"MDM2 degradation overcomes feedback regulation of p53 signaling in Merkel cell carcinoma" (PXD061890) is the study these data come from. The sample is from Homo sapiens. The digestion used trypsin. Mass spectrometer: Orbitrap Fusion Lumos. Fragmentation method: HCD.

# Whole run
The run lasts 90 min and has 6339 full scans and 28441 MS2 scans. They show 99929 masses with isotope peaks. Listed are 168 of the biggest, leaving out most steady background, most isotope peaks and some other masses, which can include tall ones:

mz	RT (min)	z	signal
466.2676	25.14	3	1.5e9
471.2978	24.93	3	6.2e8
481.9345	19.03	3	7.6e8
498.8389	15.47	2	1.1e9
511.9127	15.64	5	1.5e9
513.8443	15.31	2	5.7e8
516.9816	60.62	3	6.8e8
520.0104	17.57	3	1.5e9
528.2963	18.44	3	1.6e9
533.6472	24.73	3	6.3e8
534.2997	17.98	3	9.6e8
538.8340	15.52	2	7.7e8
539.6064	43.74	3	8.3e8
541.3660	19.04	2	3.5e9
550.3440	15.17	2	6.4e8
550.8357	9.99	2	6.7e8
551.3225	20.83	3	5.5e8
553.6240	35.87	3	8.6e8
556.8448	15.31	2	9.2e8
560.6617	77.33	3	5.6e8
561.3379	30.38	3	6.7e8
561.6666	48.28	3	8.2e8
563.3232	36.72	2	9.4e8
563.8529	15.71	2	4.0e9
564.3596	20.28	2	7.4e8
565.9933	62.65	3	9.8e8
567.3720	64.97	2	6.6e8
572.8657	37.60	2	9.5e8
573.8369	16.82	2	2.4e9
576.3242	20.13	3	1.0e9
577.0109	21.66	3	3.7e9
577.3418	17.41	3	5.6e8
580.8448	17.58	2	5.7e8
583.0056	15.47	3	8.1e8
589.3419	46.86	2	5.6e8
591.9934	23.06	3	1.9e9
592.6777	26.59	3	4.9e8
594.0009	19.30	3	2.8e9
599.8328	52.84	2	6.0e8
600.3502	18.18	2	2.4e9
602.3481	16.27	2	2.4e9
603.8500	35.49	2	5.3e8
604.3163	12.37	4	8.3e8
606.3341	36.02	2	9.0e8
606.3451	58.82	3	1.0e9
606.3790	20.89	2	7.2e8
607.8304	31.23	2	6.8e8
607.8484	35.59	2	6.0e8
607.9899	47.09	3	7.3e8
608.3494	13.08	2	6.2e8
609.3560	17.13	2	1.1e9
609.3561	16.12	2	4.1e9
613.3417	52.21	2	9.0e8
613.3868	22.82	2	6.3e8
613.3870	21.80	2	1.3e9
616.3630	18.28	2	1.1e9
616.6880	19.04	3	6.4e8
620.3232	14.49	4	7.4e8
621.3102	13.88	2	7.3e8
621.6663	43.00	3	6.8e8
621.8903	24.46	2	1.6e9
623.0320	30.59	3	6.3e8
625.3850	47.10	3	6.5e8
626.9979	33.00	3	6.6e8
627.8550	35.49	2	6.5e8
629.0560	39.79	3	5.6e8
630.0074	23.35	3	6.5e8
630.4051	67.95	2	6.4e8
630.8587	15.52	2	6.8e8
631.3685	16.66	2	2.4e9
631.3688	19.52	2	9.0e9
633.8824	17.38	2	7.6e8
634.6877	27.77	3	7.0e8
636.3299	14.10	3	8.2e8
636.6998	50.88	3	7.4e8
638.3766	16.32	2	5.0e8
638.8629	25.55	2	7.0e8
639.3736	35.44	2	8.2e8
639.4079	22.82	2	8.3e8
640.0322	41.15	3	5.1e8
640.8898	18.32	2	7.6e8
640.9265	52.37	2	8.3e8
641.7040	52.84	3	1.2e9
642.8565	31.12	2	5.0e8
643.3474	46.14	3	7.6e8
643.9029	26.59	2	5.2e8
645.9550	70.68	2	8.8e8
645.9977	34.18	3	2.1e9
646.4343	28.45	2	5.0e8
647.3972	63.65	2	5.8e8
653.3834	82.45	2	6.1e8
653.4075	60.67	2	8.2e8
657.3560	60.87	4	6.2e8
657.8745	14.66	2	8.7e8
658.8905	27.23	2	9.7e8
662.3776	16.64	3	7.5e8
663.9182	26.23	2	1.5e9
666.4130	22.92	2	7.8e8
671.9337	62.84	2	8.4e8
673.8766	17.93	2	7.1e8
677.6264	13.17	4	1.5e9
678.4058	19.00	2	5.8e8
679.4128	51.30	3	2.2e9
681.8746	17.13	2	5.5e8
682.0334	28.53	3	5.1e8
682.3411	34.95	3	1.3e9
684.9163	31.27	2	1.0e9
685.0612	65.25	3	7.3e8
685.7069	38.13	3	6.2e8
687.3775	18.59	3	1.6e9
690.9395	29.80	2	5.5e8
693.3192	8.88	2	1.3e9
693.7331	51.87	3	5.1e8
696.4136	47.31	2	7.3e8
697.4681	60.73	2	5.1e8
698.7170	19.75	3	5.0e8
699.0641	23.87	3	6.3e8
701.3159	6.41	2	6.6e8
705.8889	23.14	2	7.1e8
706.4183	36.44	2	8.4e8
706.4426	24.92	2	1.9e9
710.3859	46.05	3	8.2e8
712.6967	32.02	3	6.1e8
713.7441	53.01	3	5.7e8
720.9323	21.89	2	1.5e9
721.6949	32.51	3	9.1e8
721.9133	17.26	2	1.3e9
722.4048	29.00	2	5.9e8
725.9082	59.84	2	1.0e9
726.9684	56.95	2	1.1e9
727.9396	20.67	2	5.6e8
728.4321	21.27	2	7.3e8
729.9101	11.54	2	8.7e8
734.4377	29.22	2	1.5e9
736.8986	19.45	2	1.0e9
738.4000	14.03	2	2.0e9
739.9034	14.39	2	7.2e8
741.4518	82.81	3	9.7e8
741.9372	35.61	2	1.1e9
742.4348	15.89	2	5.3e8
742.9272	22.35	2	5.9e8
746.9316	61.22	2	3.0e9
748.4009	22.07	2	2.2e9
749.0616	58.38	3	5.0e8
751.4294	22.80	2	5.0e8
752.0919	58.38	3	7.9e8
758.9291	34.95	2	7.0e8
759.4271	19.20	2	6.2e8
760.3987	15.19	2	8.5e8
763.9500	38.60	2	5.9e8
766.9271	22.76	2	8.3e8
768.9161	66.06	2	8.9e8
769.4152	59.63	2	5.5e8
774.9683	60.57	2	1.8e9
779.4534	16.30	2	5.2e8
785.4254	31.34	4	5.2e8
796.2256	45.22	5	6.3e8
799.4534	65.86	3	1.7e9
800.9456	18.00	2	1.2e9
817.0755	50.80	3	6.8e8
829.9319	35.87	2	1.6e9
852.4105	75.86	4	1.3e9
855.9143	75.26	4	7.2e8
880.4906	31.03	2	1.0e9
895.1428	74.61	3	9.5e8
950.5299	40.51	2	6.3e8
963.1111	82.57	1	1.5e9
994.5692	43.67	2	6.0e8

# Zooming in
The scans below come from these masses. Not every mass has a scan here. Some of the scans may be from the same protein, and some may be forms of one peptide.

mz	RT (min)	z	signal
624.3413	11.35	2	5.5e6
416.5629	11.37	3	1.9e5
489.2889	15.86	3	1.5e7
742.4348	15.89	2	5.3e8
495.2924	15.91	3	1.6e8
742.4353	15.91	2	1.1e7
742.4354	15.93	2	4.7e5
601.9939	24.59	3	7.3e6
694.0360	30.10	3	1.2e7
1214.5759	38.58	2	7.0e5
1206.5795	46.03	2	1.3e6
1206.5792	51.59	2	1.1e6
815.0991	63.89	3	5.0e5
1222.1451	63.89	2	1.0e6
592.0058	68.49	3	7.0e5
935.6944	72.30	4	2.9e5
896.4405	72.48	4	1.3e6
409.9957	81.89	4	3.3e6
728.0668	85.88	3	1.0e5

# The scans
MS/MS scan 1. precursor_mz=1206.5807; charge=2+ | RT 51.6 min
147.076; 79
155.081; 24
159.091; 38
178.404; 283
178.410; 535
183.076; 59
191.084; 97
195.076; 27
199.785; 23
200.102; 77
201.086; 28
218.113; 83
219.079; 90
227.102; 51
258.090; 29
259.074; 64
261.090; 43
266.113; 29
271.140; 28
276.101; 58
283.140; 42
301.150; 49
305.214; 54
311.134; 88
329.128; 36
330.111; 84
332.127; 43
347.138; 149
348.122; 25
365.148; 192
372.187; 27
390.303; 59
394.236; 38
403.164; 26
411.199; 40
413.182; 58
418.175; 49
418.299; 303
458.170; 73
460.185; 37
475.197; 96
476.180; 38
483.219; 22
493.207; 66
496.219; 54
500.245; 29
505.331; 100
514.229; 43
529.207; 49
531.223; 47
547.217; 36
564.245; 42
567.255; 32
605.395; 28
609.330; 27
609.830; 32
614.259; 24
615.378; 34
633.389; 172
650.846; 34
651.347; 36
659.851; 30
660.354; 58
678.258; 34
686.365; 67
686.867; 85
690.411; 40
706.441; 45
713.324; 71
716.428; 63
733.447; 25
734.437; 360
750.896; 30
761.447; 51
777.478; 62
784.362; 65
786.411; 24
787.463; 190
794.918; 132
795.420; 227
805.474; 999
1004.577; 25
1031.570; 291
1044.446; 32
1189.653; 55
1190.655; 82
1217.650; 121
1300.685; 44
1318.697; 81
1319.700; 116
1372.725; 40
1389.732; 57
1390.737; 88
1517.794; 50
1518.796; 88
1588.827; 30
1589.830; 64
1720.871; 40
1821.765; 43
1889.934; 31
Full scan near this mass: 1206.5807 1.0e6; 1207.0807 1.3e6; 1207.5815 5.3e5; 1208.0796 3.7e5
Annotation: 805.474 b5 | 734.437 b4 | 418.299 b1 | 1031.570 b7 | 365.148 y3 | 787.463 b5-18 | 633.389 b3 | 347.138 y3-18 | 1217.650 b8 | 1319.700 b9 13C | 505.331 b2 | 191.084 int(M[Oxidation]A-28) | 475.197 y4-18 | 219.079 int(M[Oxidation]A) | 1518.796 b11 13C | 1390.737 b10 13C | 218.113 y2 | 1190.655 a8 13C | 1318.697 b9 | 147.076 y1 | 200.102 y2-18 | 713.324 int(PEWTAQ) | 493.207 y4 | 716.428 b4-18 | 777.478 a5 | 390.303 a1 | 276.101 int(QM[Oxidation]) | 413.182 int(PEW) | 1389.732 b10 | 1189.653 a8 | 305.214 intact tag | 227.102 int(PE) | 1517.794 b11 | 301.150 y3-64 | 418.175 int(AQM[Oxidation]A) | 706.441 a4 | 1300.685 b9-18 | 514.229 int(PEWT) | 332.127 int(AME) | 261.090 int(ME) | 564.245 y5 | 159.091 immonium W | 476.180 y4-17 | 460.185 int(QAME) | 547.217 y5-17 | 615.378 b3-18 | 1588.827 b12 | 500.245 y5-64 | 201.086 y2-17 | 605.395 a3 | 271.140 int(AQA) | 372.187 int(TAQA) | 403.164 int(AMEA) | 348.122 y3-17
Sequence: [TMTpro]-ISQTAPEWTAQAMEAQM[Oxidation]AQ
Estimated probability: 0.99
From: COP9 signalosome complex subunit 4 (COPS4, Q9BT78)

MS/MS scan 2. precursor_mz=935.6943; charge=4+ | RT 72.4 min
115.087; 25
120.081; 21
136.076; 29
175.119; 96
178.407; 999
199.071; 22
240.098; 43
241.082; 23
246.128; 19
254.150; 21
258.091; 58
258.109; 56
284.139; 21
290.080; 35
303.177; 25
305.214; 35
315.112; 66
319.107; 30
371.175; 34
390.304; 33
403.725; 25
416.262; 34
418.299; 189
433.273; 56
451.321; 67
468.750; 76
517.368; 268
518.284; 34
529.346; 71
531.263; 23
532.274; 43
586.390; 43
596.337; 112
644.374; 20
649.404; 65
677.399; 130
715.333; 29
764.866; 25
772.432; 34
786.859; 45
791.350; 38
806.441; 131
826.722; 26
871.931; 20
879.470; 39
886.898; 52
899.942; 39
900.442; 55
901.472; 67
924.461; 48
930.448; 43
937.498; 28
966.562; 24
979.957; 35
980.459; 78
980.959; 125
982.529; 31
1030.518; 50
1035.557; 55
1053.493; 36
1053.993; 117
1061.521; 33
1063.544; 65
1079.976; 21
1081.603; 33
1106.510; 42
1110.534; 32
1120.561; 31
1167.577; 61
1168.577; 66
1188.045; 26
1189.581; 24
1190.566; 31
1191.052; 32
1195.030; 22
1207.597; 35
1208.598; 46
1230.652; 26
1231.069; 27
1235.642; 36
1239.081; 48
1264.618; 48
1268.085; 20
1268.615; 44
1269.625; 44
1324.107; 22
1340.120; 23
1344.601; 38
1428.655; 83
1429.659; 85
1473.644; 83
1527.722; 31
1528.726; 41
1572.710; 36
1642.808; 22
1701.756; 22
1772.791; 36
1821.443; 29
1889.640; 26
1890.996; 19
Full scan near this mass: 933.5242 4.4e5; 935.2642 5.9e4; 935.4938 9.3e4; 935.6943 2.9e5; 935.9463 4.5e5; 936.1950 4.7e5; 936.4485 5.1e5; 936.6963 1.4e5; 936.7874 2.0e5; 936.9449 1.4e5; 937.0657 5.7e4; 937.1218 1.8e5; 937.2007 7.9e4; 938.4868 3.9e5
Annotation: 517.368 b2 | 418.299 b1 | 806.441 b4 | 677.399 b3 | 980.959 y16^2 13C2 | 175.119 y1 | 1429.659 y11 13C | 1428.655 y11 | 980.459 y16^2 13C | 529.346 y4 | 901.472 y7 | 315.112 int(GPC[Carbamidomethyl]) | 1168.577 y9 13C | 1063.544 b6 | 649.404 a3 | 1167.577 y9 | 900.442 y15^2 13C | 1030.518 y8 | 1264.618 b9 | 1208.598 b8 13C | 1269.625 y10 13C | 1268.615 y10 | 1528.726 y12 13C | 899.942 y15^2 | 1053.493 y17^2 | 979.957 y16^2 | 305.214 intact tag | 1207.597 b8 | 371.175 int(PC[Carbamidomethyl]L) | 416.262 y3 | 772.432 y6 | 390.304 a1 | 1527.722 y12 | 1120.561 b7 | 1190.566 b8-17 | 319.107 int(C[Carbamidomethyl]GT) | 303.177 y2 | 1189.581 b8-18 | 120.081 immonium F | 644.374 y5
Sequence: [TMTpro]-IVC[Carbamidomethyl]EQEGSGPC[Carbamidomethyl]LFC[Carbamidomethyl]GTLVC[Carbamidomethyl]THEEQDILQR
Estimated probability: 0.99
From: Activating signal cointegrator 1 (TRIP4, Q15650)

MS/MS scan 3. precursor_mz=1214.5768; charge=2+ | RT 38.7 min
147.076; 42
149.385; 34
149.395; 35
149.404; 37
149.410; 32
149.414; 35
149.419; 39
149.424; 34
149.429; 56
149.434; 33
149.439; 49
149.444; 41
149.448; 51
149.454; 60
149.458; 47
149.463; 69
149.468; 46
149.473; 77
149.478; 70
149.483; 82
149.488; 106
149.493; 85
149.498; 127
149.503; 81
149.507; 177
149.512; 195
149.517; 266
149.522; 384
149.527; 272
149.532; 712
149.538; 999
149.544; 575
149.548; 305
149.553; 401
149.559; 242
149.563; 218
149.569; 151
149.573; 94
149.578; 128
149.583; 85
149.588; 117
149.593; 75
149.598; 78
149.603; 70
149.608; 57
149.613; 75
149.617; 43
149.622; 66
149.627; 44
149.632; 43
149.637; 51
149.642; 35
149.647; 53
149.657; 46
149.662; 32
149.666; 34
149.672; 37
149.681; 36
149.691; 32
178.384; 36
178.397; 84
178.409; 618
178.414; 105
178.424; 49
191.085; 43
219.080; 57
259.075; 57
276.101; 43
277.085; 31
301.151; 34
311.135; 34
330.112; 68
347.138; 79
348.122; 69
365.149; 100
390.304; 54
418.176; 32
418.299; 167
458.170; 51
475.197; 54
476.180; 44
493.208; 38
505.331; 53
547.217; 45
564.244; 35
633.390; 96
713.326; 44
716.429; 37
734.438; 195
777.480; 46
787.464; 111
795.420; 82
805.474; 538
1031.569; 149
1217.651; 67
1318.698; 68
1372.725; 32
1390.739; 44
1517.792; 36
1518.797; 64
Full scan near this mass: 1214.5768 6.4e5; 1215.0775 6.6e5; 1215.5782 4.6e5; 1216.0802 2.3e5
Relative to scan 1, this peptide measures about 15.99 Da heavier. Recurring here: that scan's b7, b8, b9, b11, y1, y3, y4 and y5.
Annotation: 805.474 b5 | 734.438 b4 | 418.299 b1 | 1031.569 b7 | 787.464 b5-18 | 365.149 y3 | 633.390 b3 | 347.138 y3-18 | 348.122 y3-17 | 1318.698 b9 | 1217.651 b8 | 1518.797 b11 13C | 475.197 y4-18 | 390.304 a1 | 505.331 b2 | 777.480 a5 | 547.217 y5-17 | 476.180 y4-17 | 147.076 y1 | 493.208 y4 | 716.429 b4-18 | 1517.792 b11 | 564.244 y5 | 301.151 y3-64
Sequence: [TMTpro]-ISQTAPEWTAQAM[Oxidation]EAQM[Oxidation]AQ
Estimated probability: 0.99
From: COP9 signalosome complex subunit 4 (COPS4, Q9BT78)

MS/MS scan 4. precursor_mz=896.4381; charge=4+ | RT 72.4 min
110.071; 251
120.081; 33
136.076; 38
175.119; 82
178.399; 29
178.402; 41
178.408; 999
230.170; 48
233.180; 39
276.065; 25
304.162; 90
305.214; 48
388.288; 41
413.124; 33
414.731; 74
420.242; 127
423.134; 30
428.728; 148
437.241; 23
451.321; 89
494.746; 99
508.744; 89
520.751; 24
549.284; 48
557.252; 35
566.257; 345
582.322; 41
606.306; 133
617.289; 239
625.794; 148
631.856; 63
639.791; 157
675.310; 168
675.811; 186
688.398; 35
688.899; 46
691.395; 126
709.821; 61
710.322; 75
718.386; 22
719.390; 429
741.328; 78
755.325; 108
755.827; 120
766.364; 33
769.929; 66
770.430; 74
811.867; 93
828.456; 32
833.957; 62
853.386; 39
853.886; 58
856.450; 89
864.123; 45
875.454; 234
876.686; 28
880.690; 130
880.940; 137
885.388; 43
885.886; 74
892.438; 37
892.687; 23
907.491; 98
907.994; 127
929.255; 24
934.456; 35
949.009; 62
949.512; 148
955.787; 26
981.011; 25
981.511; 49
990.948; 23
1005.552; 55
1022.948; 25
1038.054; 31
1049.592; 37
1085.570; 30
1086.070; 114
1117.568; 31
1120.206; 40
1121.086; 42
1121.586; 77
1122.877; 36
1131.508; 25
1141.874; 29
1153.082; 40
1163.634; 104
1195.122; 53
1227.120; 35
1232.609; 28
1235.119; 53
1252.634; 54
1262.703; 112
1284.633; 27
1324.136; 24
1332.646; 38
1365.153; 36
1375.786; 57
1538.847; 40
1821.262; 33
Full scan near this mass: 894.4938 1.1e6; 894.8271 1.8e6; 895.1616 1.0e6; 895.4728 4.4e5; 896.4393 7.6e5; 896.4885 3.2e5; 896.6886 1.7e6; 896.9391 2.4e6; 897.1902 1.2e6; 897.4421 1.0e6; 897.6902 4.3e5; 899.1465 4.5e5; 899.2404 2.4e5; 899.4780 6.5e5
Annotation: 719.390 b4 | 566.257 b7^2 | 110.071 immonium H | 617.289 y5 | 675.811 b9^2 13C | 675.310 b9^2 | 639.791 b8^2 | 428.728 b5^2 | 606.306 b3 | 907.994 y12^2 13C | 420.242 b1 | 691.395 a4 | 755.827 b10^2 13C | 1262.703 y8 | 755.325 b10^2 | 1163.634 y7 | 907.491 y12^2 | 811.867 b11^2 | 304.162 y2 | 856.450 b5 | 508.744 b6^2 | 175.119 y1 | 1121.586 y16-64^2 13C | 885.886 b12^2 13C | 770.430 y10^2 13C | 769.929 y10^2 | 631.856 y8^2 | 949.009 y13-64^2 | 833.957 y11^2 | 1375.786 y9 | 981.511 y13^2 13C | 305.214 intact tag | 549.284 b2 | 688.899 y9^2 13C | 885.388 b12^2 | 1121.086 y16-64^2 | 582.322 y7^2 | 1538.847 y10 | 1153.082 y16^2 | 136.076 immonium Y | 1049.592 y6 | 688.398 y9^2 | 557.252 b7-18^2 | 120.081 immonium F | 413.124 int(HC[Carbamidomethyl]D) | 828.456 a5 | 1117.568 y15^2 | 1085.570 y15-64^2 | 423.134 int(C[Carbamidomethyl]DF) | 276.065 int(C[Carbamidomethyl]D) | 1131.508 b7 | 981.011 y13^2 | 1022.948 b14^2
Sequence: [TMTpro]-DEGLHC[Carbamidomethyl]DFAC[Carbamidomethyl]LM[Oxidation]FQYLVNK[TMTpro]PSEER
Estimated probability: 0.99
From: Ribonucleoside-diphosphate reductase subunit M2 B (RRM2B, Q7LG56)

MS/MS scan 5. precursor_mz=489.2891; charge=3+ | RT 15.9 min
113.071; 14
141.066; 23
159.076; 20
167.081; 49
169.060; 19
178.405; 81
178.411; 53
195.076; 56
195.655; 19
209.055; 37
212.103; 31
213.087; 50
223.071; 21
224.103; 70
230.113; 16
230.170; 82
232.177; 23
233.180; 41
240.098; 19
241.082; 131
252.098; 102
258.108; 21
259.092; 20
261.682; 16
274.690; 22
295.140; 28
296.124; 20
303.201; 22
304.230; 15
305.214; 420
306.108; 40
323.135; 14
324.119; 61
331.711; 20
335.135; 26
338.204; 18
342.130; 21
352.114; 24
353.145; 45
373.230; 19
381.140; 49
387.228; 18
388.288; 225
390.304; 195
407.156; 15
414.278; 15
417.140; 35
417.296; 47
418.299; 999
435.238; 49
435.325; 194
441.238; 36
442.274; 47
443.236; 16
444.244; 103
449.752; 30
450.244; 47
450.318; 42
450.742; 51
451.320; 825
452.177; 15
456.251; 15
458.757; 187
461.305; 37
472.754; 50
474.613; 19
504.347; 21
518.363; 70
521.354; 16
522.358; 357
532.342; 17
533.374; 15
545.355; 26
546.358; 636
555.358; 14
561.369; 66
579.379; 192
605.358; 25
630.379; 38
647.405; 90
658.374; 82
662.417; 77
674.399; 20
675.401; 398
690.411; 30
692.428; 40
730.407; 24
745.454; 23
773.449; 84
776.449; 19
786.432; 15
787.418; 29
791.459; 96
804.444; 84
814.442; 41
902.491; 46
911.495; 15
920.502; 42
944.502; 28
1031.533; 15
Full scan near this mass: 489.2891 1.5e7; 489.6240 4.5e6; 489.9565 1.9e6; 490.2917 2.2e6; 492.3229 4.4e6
Annotation: 418.299 b1 | 451.320 y1 | 546.358 b2 | 305.214 intact tag | 675.401 b3 | 522.358 y2 | 390.304 a1 | 579.379 y3 | 241.082 int(EE-18) | 791.459 y5 | 647.405 a3 | 804.444 b4 | 773.449 y5-18 | 658.374 b3-17 | 662.417 y4 | 518.363 a2 | 561.369 y3-18 | 324.119 int(EET[Dehydrated]-18) | 195.076 int(ET[Dehydrated]-18) | 213.087 int(ET[Dehydrated]) | 902.491 y6-18 | 920.502 y6 | 212.103 int(T[Dehydrated]GA) | 787.418 b4-17 | 944.502 b6 | 141.066 int(T[Dehydrated]G) | 504.347 y2-18 | 258.108 int(QE) | 342.130 int(EET[Dehydrated]) | 259.092 int(EE) | 331.711 y4^2 | 240.098 int(QE-18) | 776.449 a4 | 387.228 y5-18^2 | 230.113 int(QE-28) | 261.682 y2^2 | 1031.533 y7-17 | 786.432 b4-18 | 113.071 int(T[Dehydrated]G-28)
Sequence: [TMTpro]-LQEET[Dehydrated]GAK[TMTpro]
Estimated probability: 0.90
From: KH domain-containing, RNA-binding, signal transduction-associated protein 1 (KHDRBS1, Q07666) (or a close relative)

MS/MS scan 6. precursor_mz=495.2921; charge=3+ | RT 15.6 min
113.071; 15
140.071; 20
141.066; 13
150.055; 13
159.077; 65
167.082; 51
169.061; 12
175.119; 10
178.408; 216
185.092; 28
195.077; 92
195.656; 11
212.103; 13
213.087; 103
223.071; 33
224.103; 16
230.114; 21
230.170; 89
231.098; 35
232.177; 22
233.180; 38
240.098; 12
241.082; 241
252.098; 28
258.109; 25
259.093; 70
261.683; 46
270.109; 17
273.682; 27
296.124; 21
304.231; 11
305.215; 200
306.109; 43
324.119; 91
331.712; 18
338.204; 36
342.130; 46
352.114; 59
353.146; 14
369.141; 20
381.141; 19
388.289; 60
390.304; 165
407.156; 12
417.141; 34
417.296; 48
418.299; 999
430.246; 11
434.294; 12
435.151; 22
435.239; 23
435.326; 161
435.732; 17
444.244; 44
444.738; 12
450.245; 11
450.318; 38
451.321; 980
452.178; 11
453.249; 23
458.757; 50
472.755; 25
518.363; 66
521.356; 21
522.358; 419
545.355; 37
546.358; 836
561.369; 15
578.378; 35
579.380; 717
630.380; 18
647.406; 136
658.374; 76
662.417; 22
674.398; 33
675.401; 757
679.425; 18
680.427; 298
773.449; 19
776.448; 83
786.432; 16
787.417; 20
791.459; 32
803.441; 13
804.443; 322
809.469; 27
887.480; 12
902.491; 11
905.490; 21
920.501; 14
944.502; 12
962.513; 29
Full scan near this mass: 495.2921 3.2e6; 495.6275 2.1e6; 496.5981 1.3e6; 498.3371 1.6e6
Compared with scan 5, this peptide measures about 18.01 Da heavier. Shared peaks include that scan's b1, b2, b3, b4, y1, y2, y2^2 and y3. Shifted by that mass: that scan's b6 to 962.513, y4 to 680.427, y5 to 809.469.
Annotation: 418.299 b1 | 451.321 y1 | 546.358 b2 | 675.401 b3 | 579.380 y3 | 522.358 y2 | 804.443 b4 | 680.427 y4 | 241.082 int(EE-18) | 305.215 intact tag | 390.304 a1 | 647.406 a3 | 213.087 int(ET-18) | 776.448 a4 | 658.374 b3-17 | 259.093 int(EE) | 518.363 a2 | 159.077 int(TG) | 261.683 y2^2 | 231.098 int(ET) | 791.459 y5-18 | 962.513 b6 | 809.469 y5 | 258.109 int(QE) | 662.417 y4-18 | 905.490 b5 | 230.114 int(TGA) | 787.417 b4-17 | 331.712 y4-18^2 | 786.432 b4-18 | 561.369 y3-18 | 920.501 y6-18 | 212.103 int(TGA-18) | 141.066 int(TG-18) | 240.098 int(QE-18) | 944.502 b6-18 | 434.294 y1-17 | 887.480 b5-18
Sequence: [TMTpro]-LQEETGAK[TMTpro]
Estimated probability: 0.99
From: KH domain-containing, RNA-binding, signal transduction-associated protein 1 (KHDRBS1, Q07666) (or a close relative)

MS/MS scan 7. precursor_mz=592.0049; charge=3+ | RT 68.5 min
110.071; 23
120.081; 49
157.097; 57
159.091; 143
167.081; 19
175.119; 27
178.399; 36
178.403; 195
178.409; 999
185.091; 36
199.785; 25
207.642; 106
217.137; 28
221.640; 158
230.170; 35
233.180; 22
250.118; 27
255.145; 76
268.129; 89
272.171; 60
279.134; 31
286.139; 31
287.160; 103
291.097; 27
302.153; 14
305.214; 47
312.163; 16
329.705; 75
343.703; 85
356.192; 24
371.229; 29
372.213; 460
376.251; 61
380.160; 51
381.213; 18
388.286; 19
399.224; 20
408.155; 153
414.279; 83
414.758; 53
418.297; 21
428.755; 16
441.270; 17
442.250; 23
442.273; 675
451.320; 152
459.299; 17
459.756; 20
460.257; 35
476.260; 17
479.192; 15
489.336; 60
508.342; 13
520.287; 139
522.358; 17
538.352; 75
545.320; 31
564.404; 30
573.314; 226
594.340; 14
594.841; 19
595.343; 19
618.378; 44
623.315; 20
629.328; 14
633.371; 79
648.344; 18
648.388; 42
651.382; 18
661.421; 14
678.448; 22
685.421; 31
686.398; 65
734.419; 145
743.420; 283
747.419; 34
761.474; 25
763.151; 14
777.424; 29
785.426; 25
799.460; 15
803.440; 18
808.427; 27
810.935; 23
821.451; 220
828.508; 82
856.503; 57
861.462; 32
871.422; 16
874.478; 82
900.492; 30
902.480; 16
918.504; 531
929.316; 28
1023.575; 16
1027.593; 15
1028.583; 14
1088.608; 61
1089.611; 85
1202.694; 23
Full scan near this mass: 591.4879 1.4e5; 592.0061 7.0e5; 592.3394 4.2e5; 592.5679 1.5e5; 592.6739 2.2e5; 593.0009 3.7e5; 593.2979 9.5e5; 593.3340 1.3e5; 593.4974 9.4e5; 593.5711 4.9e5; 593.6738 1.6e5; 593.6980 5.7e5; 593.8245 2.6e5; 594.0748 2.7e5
Annotation: 442.273 b1 | 918.504 y8 | 372.213 b4^2 | 743.420 b4 | 573.314 b2 | 821.451 y7 | 221.640 b1^2 | 734.419 y6 | 520.287 y4 | 287.160 b2^2 | 268.129 int(PST-18) | 343.703 b3^2 | 414.279 a1 | 828.508 a5 | 633.371 y5 | 255.145 y2-17 | 686.398 b3 | 1088.608 y10 | 272.171 y2 | 157.097 int(PS-28) | 856.503 b5 | 120.081 immonium F | 305.214 intact tag | 185.091 int(PS) | 286.139 int(PST) | 545.320 a2 | 900.492 y8-18 | 175.119 y1 | 356.192 y3-17 | 110.071 immonium H | 399.224 int(LPST) | 459.756 y8^2 | 167.081 int(PS-18) | 803.440 y7-18 | 428.755 b5^2 | 302.153 int(MLG)
Sequence: [TMTpro]-HMLGLPSTLFTPR
Estimated probability: 0.99
From: Dual specificity mitogen-activated protein kinase kinase 7 (MAP2K7, O14733)

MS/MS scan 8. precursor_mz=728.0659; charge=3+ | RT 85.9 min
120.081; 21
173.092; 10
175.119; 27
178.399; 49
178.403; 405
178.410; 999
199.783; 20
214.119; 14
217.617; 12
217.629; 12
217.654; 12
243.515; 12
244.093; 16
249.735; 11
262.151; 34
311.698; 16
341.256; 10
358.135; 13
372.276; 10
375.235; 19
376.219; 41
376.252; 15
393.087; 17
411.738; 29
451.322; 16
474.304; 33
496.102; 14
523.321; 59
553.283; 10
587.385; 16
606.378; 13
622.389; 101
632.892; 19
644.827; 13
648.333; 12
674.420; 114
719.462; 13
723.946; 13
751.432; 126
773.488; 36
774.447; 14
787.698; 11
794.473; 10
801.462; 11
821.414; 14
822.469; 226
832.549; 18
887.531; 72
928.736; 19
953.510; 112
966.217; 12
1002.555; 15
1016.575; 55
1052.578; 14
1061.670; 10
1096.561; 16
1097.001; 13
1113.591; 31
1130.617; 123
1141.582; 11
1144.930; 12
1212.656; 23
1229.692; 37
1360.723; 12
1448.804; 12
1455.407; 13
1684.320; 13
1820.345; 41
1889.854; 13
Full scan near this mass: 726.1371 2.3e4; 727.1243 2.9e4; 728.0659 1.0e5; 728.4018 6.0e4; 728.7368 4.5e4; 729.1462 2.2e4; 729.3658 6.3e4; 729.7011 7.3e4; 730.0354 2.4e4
Annotation: 822.469 b5 | 751.432 b4 | 1130.617 y10 | 674.420 y6 | 953.510 b6 | 622.389 b3 | 887.531 y8 | 523.321 b2 | 1016.575 y9 | 1229.692 y11 | 773.488 y7 | 262.151 y2 | 474.304 y4 | 1113.591 y10-17 | 175.119 y1 | 1212.656 y11-17 | 120.081 immonium F | 375.235 y3 | 587.385 y5 | 376.252 b1 | 1052.578 b7 | 358.135 int(NEN) | 1360.723 y12 | 794.473 a5
Sequence: [TMTpro]-AFVEAMVNENVSLVISR
Estimated probability: 0.99
From: COP9 signalosome complex subunit 4 (COPS4, Q9BT78)

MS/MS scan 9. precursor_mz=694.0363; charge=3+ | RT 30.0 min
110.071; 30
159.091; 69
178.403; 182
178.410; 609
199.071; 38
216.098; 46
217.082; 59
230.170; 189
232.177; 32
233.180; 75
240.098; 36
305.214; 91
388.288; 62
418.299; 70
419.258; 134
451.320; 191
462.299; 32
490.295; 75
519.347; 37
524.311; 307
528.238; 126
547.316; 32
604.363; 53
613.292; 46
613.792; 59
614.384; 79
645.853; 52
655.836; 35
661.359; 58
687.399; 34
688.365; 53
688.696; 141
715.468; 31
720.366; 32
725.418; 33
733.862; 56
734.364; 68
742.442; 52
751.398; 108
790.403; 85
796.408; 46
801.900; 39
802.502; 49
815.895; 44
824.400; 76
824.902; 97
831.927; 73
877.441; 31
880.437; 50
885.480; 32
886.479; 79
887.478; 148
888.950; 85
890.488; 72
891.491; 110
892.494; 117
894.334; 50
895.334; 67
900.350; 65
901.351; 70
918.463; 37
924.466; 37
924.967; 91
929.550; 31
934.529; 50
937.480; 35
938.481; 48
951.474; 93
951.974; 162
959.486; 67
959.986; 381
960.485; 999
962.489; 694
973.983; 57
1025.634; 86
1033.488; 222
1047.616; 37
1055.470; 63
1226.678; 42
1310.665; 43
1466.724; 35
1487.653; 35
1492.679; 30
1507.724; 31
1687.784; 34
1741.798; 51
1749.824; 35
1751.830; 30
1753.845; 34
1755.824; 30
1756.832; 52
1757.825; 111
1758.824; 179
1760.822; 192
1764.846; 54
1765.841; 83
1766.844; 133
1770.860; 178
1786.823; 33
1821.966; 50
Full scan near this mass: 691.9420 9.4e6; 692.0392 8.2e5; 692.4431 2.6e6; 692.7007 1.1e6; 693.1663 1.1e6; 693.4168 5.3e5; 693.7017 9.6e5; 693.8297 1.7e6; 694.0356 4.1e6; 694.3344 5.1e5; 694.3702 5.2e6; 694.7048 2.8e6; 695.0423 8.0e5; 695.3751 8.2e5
Annotation: no ion series assigned
Sequence: not identified

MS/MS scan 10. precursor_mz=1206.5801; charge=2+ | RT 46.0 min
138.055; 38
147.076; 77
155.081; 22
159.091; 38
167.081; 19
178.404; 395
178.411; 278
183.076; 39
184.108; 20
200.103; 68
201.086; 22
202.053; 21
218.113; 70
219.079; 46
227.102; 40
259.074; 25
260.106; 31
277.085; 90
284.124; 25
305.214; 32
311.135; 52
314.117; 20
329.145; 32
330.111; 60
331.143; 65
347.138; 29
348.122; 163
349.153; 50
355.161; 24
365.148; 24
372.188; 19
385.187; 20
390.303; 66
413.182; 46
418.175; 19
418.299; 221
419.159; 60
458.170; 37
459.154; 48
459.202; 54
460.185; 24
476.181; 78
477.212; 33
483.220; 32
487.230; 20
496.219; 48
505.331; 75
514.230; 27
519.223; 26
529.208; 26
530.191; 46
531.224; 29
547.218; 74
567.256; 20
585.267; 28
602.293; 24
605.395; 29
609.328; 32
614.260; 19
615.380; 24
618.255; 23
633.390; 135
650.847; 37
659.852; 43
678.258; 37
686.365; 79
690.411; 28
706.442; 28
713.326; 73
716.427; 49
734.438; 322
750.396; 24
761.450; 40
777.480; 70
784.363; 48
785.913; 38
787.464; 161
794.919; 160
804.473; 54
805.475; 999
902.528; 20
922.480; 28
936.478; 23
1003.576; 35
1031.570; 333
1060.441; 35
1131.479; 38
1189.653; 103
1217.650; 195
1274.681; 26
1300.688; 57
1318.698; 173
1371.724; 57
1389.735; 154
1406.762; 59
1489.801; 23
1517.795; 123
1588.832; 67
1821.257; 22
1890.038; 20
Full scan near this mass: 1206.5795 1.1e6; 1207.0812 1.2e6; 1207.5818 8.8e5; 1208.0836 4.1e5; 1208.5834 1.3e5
The same precursor as scan 1, but 6 min earlier. A modification may sit on another residue here, which would move the fragments between the two sites. The peaks in common include scan 1's b7, b8, b9, b10, b11, b12, y1 and y2.
Annotation: 805.475 b5 | 1031.570 b7 | 734.438 b4 | 418.299 b1 | 1217.650 b8 | 1318.698 b9 | 348.122 int(AM[Oxidation]E) | 787.464 b5-18 | 1389.735 b10 | 633.390 b3 | 1517.795 b11 | 1189.653 a8 | 277.085 int(M[Oxidation]E) | 476.181 int(QAM[Oxidation]E) | 147.076 y1 | 505.331 b2 | 713.326 int(PEWTAQ) | 218.113 y2 | 777.480 a5 | 200.103 y2-18 | 1588.832 b12 | 390.303 a1 | 331.143 y3-18 | 419.159 int(AM[Oxidation]EA) | 330.111 int(AM[Oxidation]E-18) | 1371.724 b10-18 | 1300.688 b9-18 | 459.202 y4-18 | 311.135 int(EAQ-18) | 349.153 y3 | 716.427 b4-18 | 413.182 int(PEW) | 219.079 int(AM[Oxidation]) | 227.102 int(PE) | 159.091 immonium W | 1003.576 a7 | 477.212 y4 | 305.214 intact tag | 329.145 int(EAQ) | 260.106 int(QM) | 347.138 int(QAM[Oxidation]) | 605.395 a3 | 531.224 y5-17 | 706.442 a4 | 585.267 int(PEWTA) | 514.230 int(PEWT) | 259.074 int(M[Oxidation]E-18) | 460.185 y4-17 | 615.380 b3-18 | 1489.801 a11 | 201.086 y2-17 | 902.528 b6 | 487.230 int(WTAQ) | 418.175 int(AQAM[Oxidation]) | 372.188 int(TAQA)
Sequence: [TMTpro]-ISQTAPEWTAQAM[Oxidation]EAQMAQ
Estimated probability: 0.95
From: COP9 signalosome complex subunit 4 (COPS4, Q9BT78)

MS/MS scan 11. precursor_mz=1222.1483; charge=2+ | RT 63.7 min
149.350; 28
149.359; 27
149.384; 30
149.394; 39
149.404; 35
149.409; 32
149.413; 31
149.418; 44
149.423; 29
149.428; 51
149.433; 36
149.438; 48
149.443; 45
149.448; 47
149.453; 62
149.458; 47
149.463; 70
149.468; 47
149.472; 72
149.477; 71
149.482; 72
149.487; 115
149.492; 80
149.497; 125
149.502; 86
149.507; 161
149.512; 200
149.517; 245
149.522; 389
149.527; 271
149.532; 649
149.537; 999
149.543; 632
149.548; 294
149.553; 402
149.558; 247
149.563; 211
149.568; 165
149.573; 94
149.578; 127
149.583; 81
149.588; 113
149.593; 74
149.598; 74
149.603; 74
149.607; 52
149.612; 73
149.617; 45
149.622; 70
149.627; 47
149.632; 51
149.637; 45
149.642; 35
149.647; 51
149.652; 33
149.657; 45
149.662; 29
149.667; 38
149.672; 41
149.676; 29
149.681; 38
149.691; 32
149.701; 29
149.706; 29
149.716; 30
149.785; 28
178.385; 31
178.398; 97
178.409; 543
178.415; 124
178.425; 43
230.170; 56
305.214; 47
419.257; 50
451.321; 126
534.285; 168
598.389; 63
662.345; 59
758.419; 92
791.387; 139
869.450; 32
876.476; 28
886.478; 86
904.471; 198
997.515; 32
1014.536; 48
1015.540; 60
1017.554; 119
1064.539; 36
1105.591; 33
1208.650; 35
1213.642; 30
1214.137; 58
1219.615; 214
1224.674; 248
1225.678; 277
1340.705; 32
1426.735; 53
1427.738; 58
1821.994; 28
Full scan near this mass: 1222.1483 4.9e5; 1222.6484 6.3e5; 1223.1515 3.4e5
Annotation: 1225.678 y7 13C | 1224.674 y7 | 1219.615 b8 | 904.471 b5 | 534.285 b2 | 791.387 b4 | 451.321 y1 | 1017.554 b6 | 758.419 y3 | 886.478 y4 | 598.389 y2 | 1015.540 y5 13C | 662.345 b3 | 1214.137 precursor-17^2 13C | 1427.738 y9 13C | 1426.735 y9 | 419.257 b1 | 1014.536 y5 | 305.214 intact tag | 869.450 y4-17 | 997.515 y5-17 | 1213.642 precursor-17^2 | 876.476 a5
Sequence: [TMTpro]-NDQELISDPLQQC[Carbamidomethyl]FK[TMTpro]
Estimated probability: 0.99
From: Activating signal cointegrator 1 (TRIP4, Q15650)

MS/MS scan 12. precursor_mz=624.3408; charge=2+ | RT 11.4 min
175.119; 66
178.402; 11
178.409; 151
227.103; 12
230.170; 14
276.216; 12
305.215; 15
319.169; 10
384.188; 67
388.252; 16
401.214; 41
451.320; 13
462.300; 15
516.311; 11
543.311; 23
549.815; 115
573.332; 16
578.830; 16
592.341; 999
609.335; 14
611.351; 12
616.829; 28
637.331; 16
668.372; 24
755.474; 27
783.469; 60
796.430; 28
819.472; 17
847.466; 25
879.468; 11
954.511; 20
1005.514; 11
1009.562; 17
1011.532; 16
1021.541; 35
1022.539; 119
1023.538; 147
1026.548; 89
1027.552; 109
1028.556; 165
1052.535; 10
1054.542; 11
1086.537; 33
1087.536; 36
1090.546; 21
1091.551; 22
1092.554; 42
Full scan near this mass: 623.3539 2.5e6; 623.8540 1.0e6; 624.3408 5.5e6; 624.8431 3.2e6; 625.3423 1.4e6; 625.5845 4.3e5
Annotation: 592.341 precursor-64^2 | 384.188 y3-17 | 175.119 y1 | 783.469 b5-64 | 401.214 y3 | 796.430 y7 | 847.466 b5 | 668.372 y6 | 1009.562 b7-64 | 819.472 a5 | 637.331 b3 | 573.332 b3-64 | 305.215 intact tag | 609.335 a3 | 611.351 y5 | 516.311 b2-64
Sequence: [TMTpro]-M[Oxidation]QGPIPER
Estimated probability: 0.90
From: Dual specificity mitogen-activated protein kinase kinase 7 (MAP2K7, O14733)

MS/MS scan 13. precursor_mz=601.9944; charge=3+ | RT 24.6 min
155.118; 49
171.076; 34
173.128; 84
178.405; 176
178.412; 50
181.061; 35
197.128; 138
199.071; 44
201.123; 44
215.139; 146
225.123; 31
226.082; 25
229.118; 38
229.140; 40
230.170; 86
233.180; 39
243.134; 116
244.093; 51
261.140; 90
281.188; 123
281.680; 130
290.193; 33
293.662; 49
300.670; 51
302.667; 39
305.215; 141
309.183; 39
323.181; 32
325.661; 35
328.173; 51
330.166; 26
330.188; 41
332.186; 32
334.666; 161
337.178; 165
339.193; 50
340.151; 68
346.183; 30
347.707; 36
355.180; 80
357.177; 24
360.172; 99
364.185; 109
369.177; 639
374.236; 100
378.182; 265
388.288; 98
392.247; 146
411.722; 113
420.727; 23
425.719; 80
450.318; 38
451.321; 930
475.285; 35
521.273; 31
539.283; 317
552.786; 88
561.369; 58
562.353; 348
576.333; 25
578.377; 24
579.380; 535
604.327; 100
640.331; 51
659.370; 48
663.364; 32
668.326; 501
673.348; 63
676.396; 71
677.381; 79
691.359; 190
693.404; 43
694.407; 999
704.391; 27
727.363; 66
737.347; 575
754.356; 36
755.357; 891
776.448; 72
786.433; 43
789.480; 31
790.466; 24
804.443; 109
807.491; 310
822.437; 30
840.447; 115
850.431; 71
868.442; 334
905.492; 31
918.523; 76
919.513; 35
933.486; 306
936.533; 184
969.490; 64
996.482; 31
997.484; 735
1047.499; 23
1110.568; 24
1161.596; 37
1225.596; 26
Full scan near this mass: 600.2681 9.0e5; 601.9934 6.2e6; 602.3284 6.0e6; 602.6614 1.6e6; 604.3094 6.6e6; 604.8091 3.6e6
Annotation: 694.407 y3 | 451.321 y1 | 755.357 b4 | 997.484 b6 | 737.347 b4-18 | 579.380 y2 | 668.326 b3 | 562.353 y2-17 | 868.442 b5 | 539.283 b2 | 807.491 y4 | 933.486 b6-64 | 691.359 b4-64 | 936.533 y5 | 215.139 int(IE-28) | 392.247 b1 | 305.215 intact tag | 281.680 y2-17^2 | 243.134 int(IE) | 840.447 a5 | 804.443 b5-64 | 604.327 b3-64 | 173.128 int(SI-28) | 677.381 y3-17 | 918.523 y5-18 | 850.431 b5-18 | 676.396 y3-18 | 727.363 a4 | 969.490 a6 | 561.369 y2-18 | 244.093 int(DQ) | 640.331 a3 | 339.193 y3-17^2 | 201.123 int(SI) | 229.118 int(ID) | 1161.596 b8-64 | 347.707 y3^2 | 475.285 b2-64 | 919.513 y5-17 | 290.193 y2^2 | 789.480 y4-18 | 225.123 int(IE-18) | 521.273 b2-18 | 330.166 int(ESI) | 1225.596 b8 | 357.177 int(IDQ) | 1110.568 b7 | 790.466 y4-17
Sequence: [TMTpro]-SM[Oxidation]ESIEIDQK[TMTpro]
Estimated probability: 0.99
From: Dual specificity mitogen-activated protein kinase kinase 7 (MAP2K7, O14733)

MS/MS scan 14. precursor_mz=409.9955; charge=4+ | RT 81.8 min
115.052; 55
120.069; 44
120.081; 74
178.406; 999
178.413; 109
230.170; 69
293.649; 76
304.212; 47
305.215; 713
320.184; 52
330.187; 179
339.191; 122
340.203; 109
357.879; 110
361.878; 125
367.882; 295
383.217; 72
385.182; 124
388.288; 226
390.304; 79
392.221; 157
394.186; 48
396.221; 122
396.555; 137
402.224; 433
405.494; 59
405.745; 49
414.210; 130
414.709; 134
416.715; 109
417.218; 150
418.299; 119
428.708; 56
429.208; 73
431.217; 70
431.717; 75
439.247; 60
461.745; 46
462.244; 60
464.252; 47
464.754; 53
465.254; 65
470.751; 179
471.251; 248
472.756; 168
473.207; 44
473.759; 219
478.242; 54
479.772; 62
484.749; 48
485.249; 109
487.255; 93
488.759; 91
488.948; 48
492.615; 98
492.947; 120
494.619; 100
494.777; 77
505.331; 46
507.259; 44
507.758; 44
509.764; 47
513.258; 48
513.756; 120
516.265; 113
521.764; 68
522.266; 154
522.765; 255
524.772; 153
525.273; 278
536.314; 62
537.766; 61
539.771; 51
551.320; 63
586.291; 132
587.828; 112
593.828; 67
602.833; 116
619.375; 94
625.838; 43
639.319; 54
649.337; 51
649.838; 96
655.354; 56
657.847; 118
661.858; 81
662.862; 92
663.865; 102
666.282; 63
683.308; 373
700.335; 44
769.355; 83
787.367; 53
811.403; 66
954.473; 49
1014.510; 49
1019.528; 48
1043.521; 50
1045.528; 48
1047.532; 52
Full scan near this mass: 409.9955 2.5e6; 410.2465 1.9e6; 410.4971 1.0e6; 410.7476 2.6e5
Annotation: no ion series assigned
Sequence: unknown

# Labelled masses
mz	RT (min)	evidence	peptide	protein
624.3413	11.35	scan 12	[TMTpro]-M[Oxidation]QGPIPER	MAP2K7
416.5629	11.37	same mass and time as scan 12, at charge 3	[TMTpro]-M[Oxidation]QGPIPER	MAP2K7
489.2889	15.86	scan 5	[TMTpro]-LQEET[Dehydrated]GAK[TMTpro]	KHDRBS1 (or a close relative)
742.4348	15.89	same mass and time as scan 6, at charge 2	[TMTpro]-LQEETGAK[TMTpro]	KHDRBS1 (or a close relative)
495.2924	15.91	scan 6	[TMTpro]-LQEETGAK[TMTpro]	KHDRBS1 (or a close relative)
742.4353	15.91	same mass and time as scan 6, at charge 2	[TMTpro]-LQEETGAK[TMTpro]	KHDRBS1 (or a close relative)
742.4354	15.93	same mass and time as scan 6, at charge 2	[TMTpro]-LQEETGAK[TMTpro]	KHDRBS1 (or a close relative)
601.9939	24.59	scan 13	[TMTpro]-SM[Oxidation]ESIEIDQK[TMTpro]	MAP2K7
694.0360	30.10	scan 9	unknown	-
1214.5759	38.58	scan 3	[TMTpro]-ISQTAPEWTAQAM[Oxidation]EAQM[Oxidation]AQ	COPS4
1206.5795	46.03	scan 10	[TMTpro]-ISQTAPEWTAQAM[Oxidation]EAQMAQ	COPS4
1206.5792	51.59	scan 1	[TMTpro]-ISQTAPEWTAQAMEAQM[Oxidation]AQ	COPS4
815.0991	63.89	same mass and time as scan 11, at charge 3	[TMTpro]-NDQELISDPLQQC[Carbamidomethyl]FK[TMTpro]	TRIP4
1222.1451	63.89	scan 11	[TMTpro]-NDQELISDPLQQC[Carbamidomethyl]FK[TMTpro]	TRIP4
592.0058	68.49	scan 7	[TMTpro]-HMLGLPSTLFTPR	MAP2K7
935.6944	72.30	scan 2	[TMTpro]-IVC[Carbamidomethyl]EQEGSGPC[Carbamidomethyl]LFC[Carbamidomethyl]GTLVC[Carbamidomethyl]THEEQDILQR	TRIP4
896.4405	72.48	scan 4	[TMTpro]-DEGLHC[Carbamidomethyl]DFAC[Carbamidomethyl]LM[Oxidation]FQYLVNK[TMTpro]PSEER	RRM2B
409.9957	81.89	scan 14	unknown	-
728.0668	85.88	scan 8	[TMTpro]-AFVEAMVNENVSLVISR	COPS4

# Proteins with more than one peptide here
- Scans 1, 3, 8 and 10: 2 peptides of COP9 signalosome complex subunit 4 (COPS4, Q9BT78). These scans cover residues 47-63 and 388-406 of its 406 residues.
- Scans 2 and 11: 2 peptides of Activating signal cointegrator 1 (TRIP4, Q15650). These scans cover residues 74-88 and 190-218 of its 581 residues.
- Scans 7, 12 and 13: 3 peptides of Dual specificity mitogen-activated protein kinase kinase 7 (MAP2K7, O14733). These scans cover residues 73-95 and 210-217 of its 419 residues.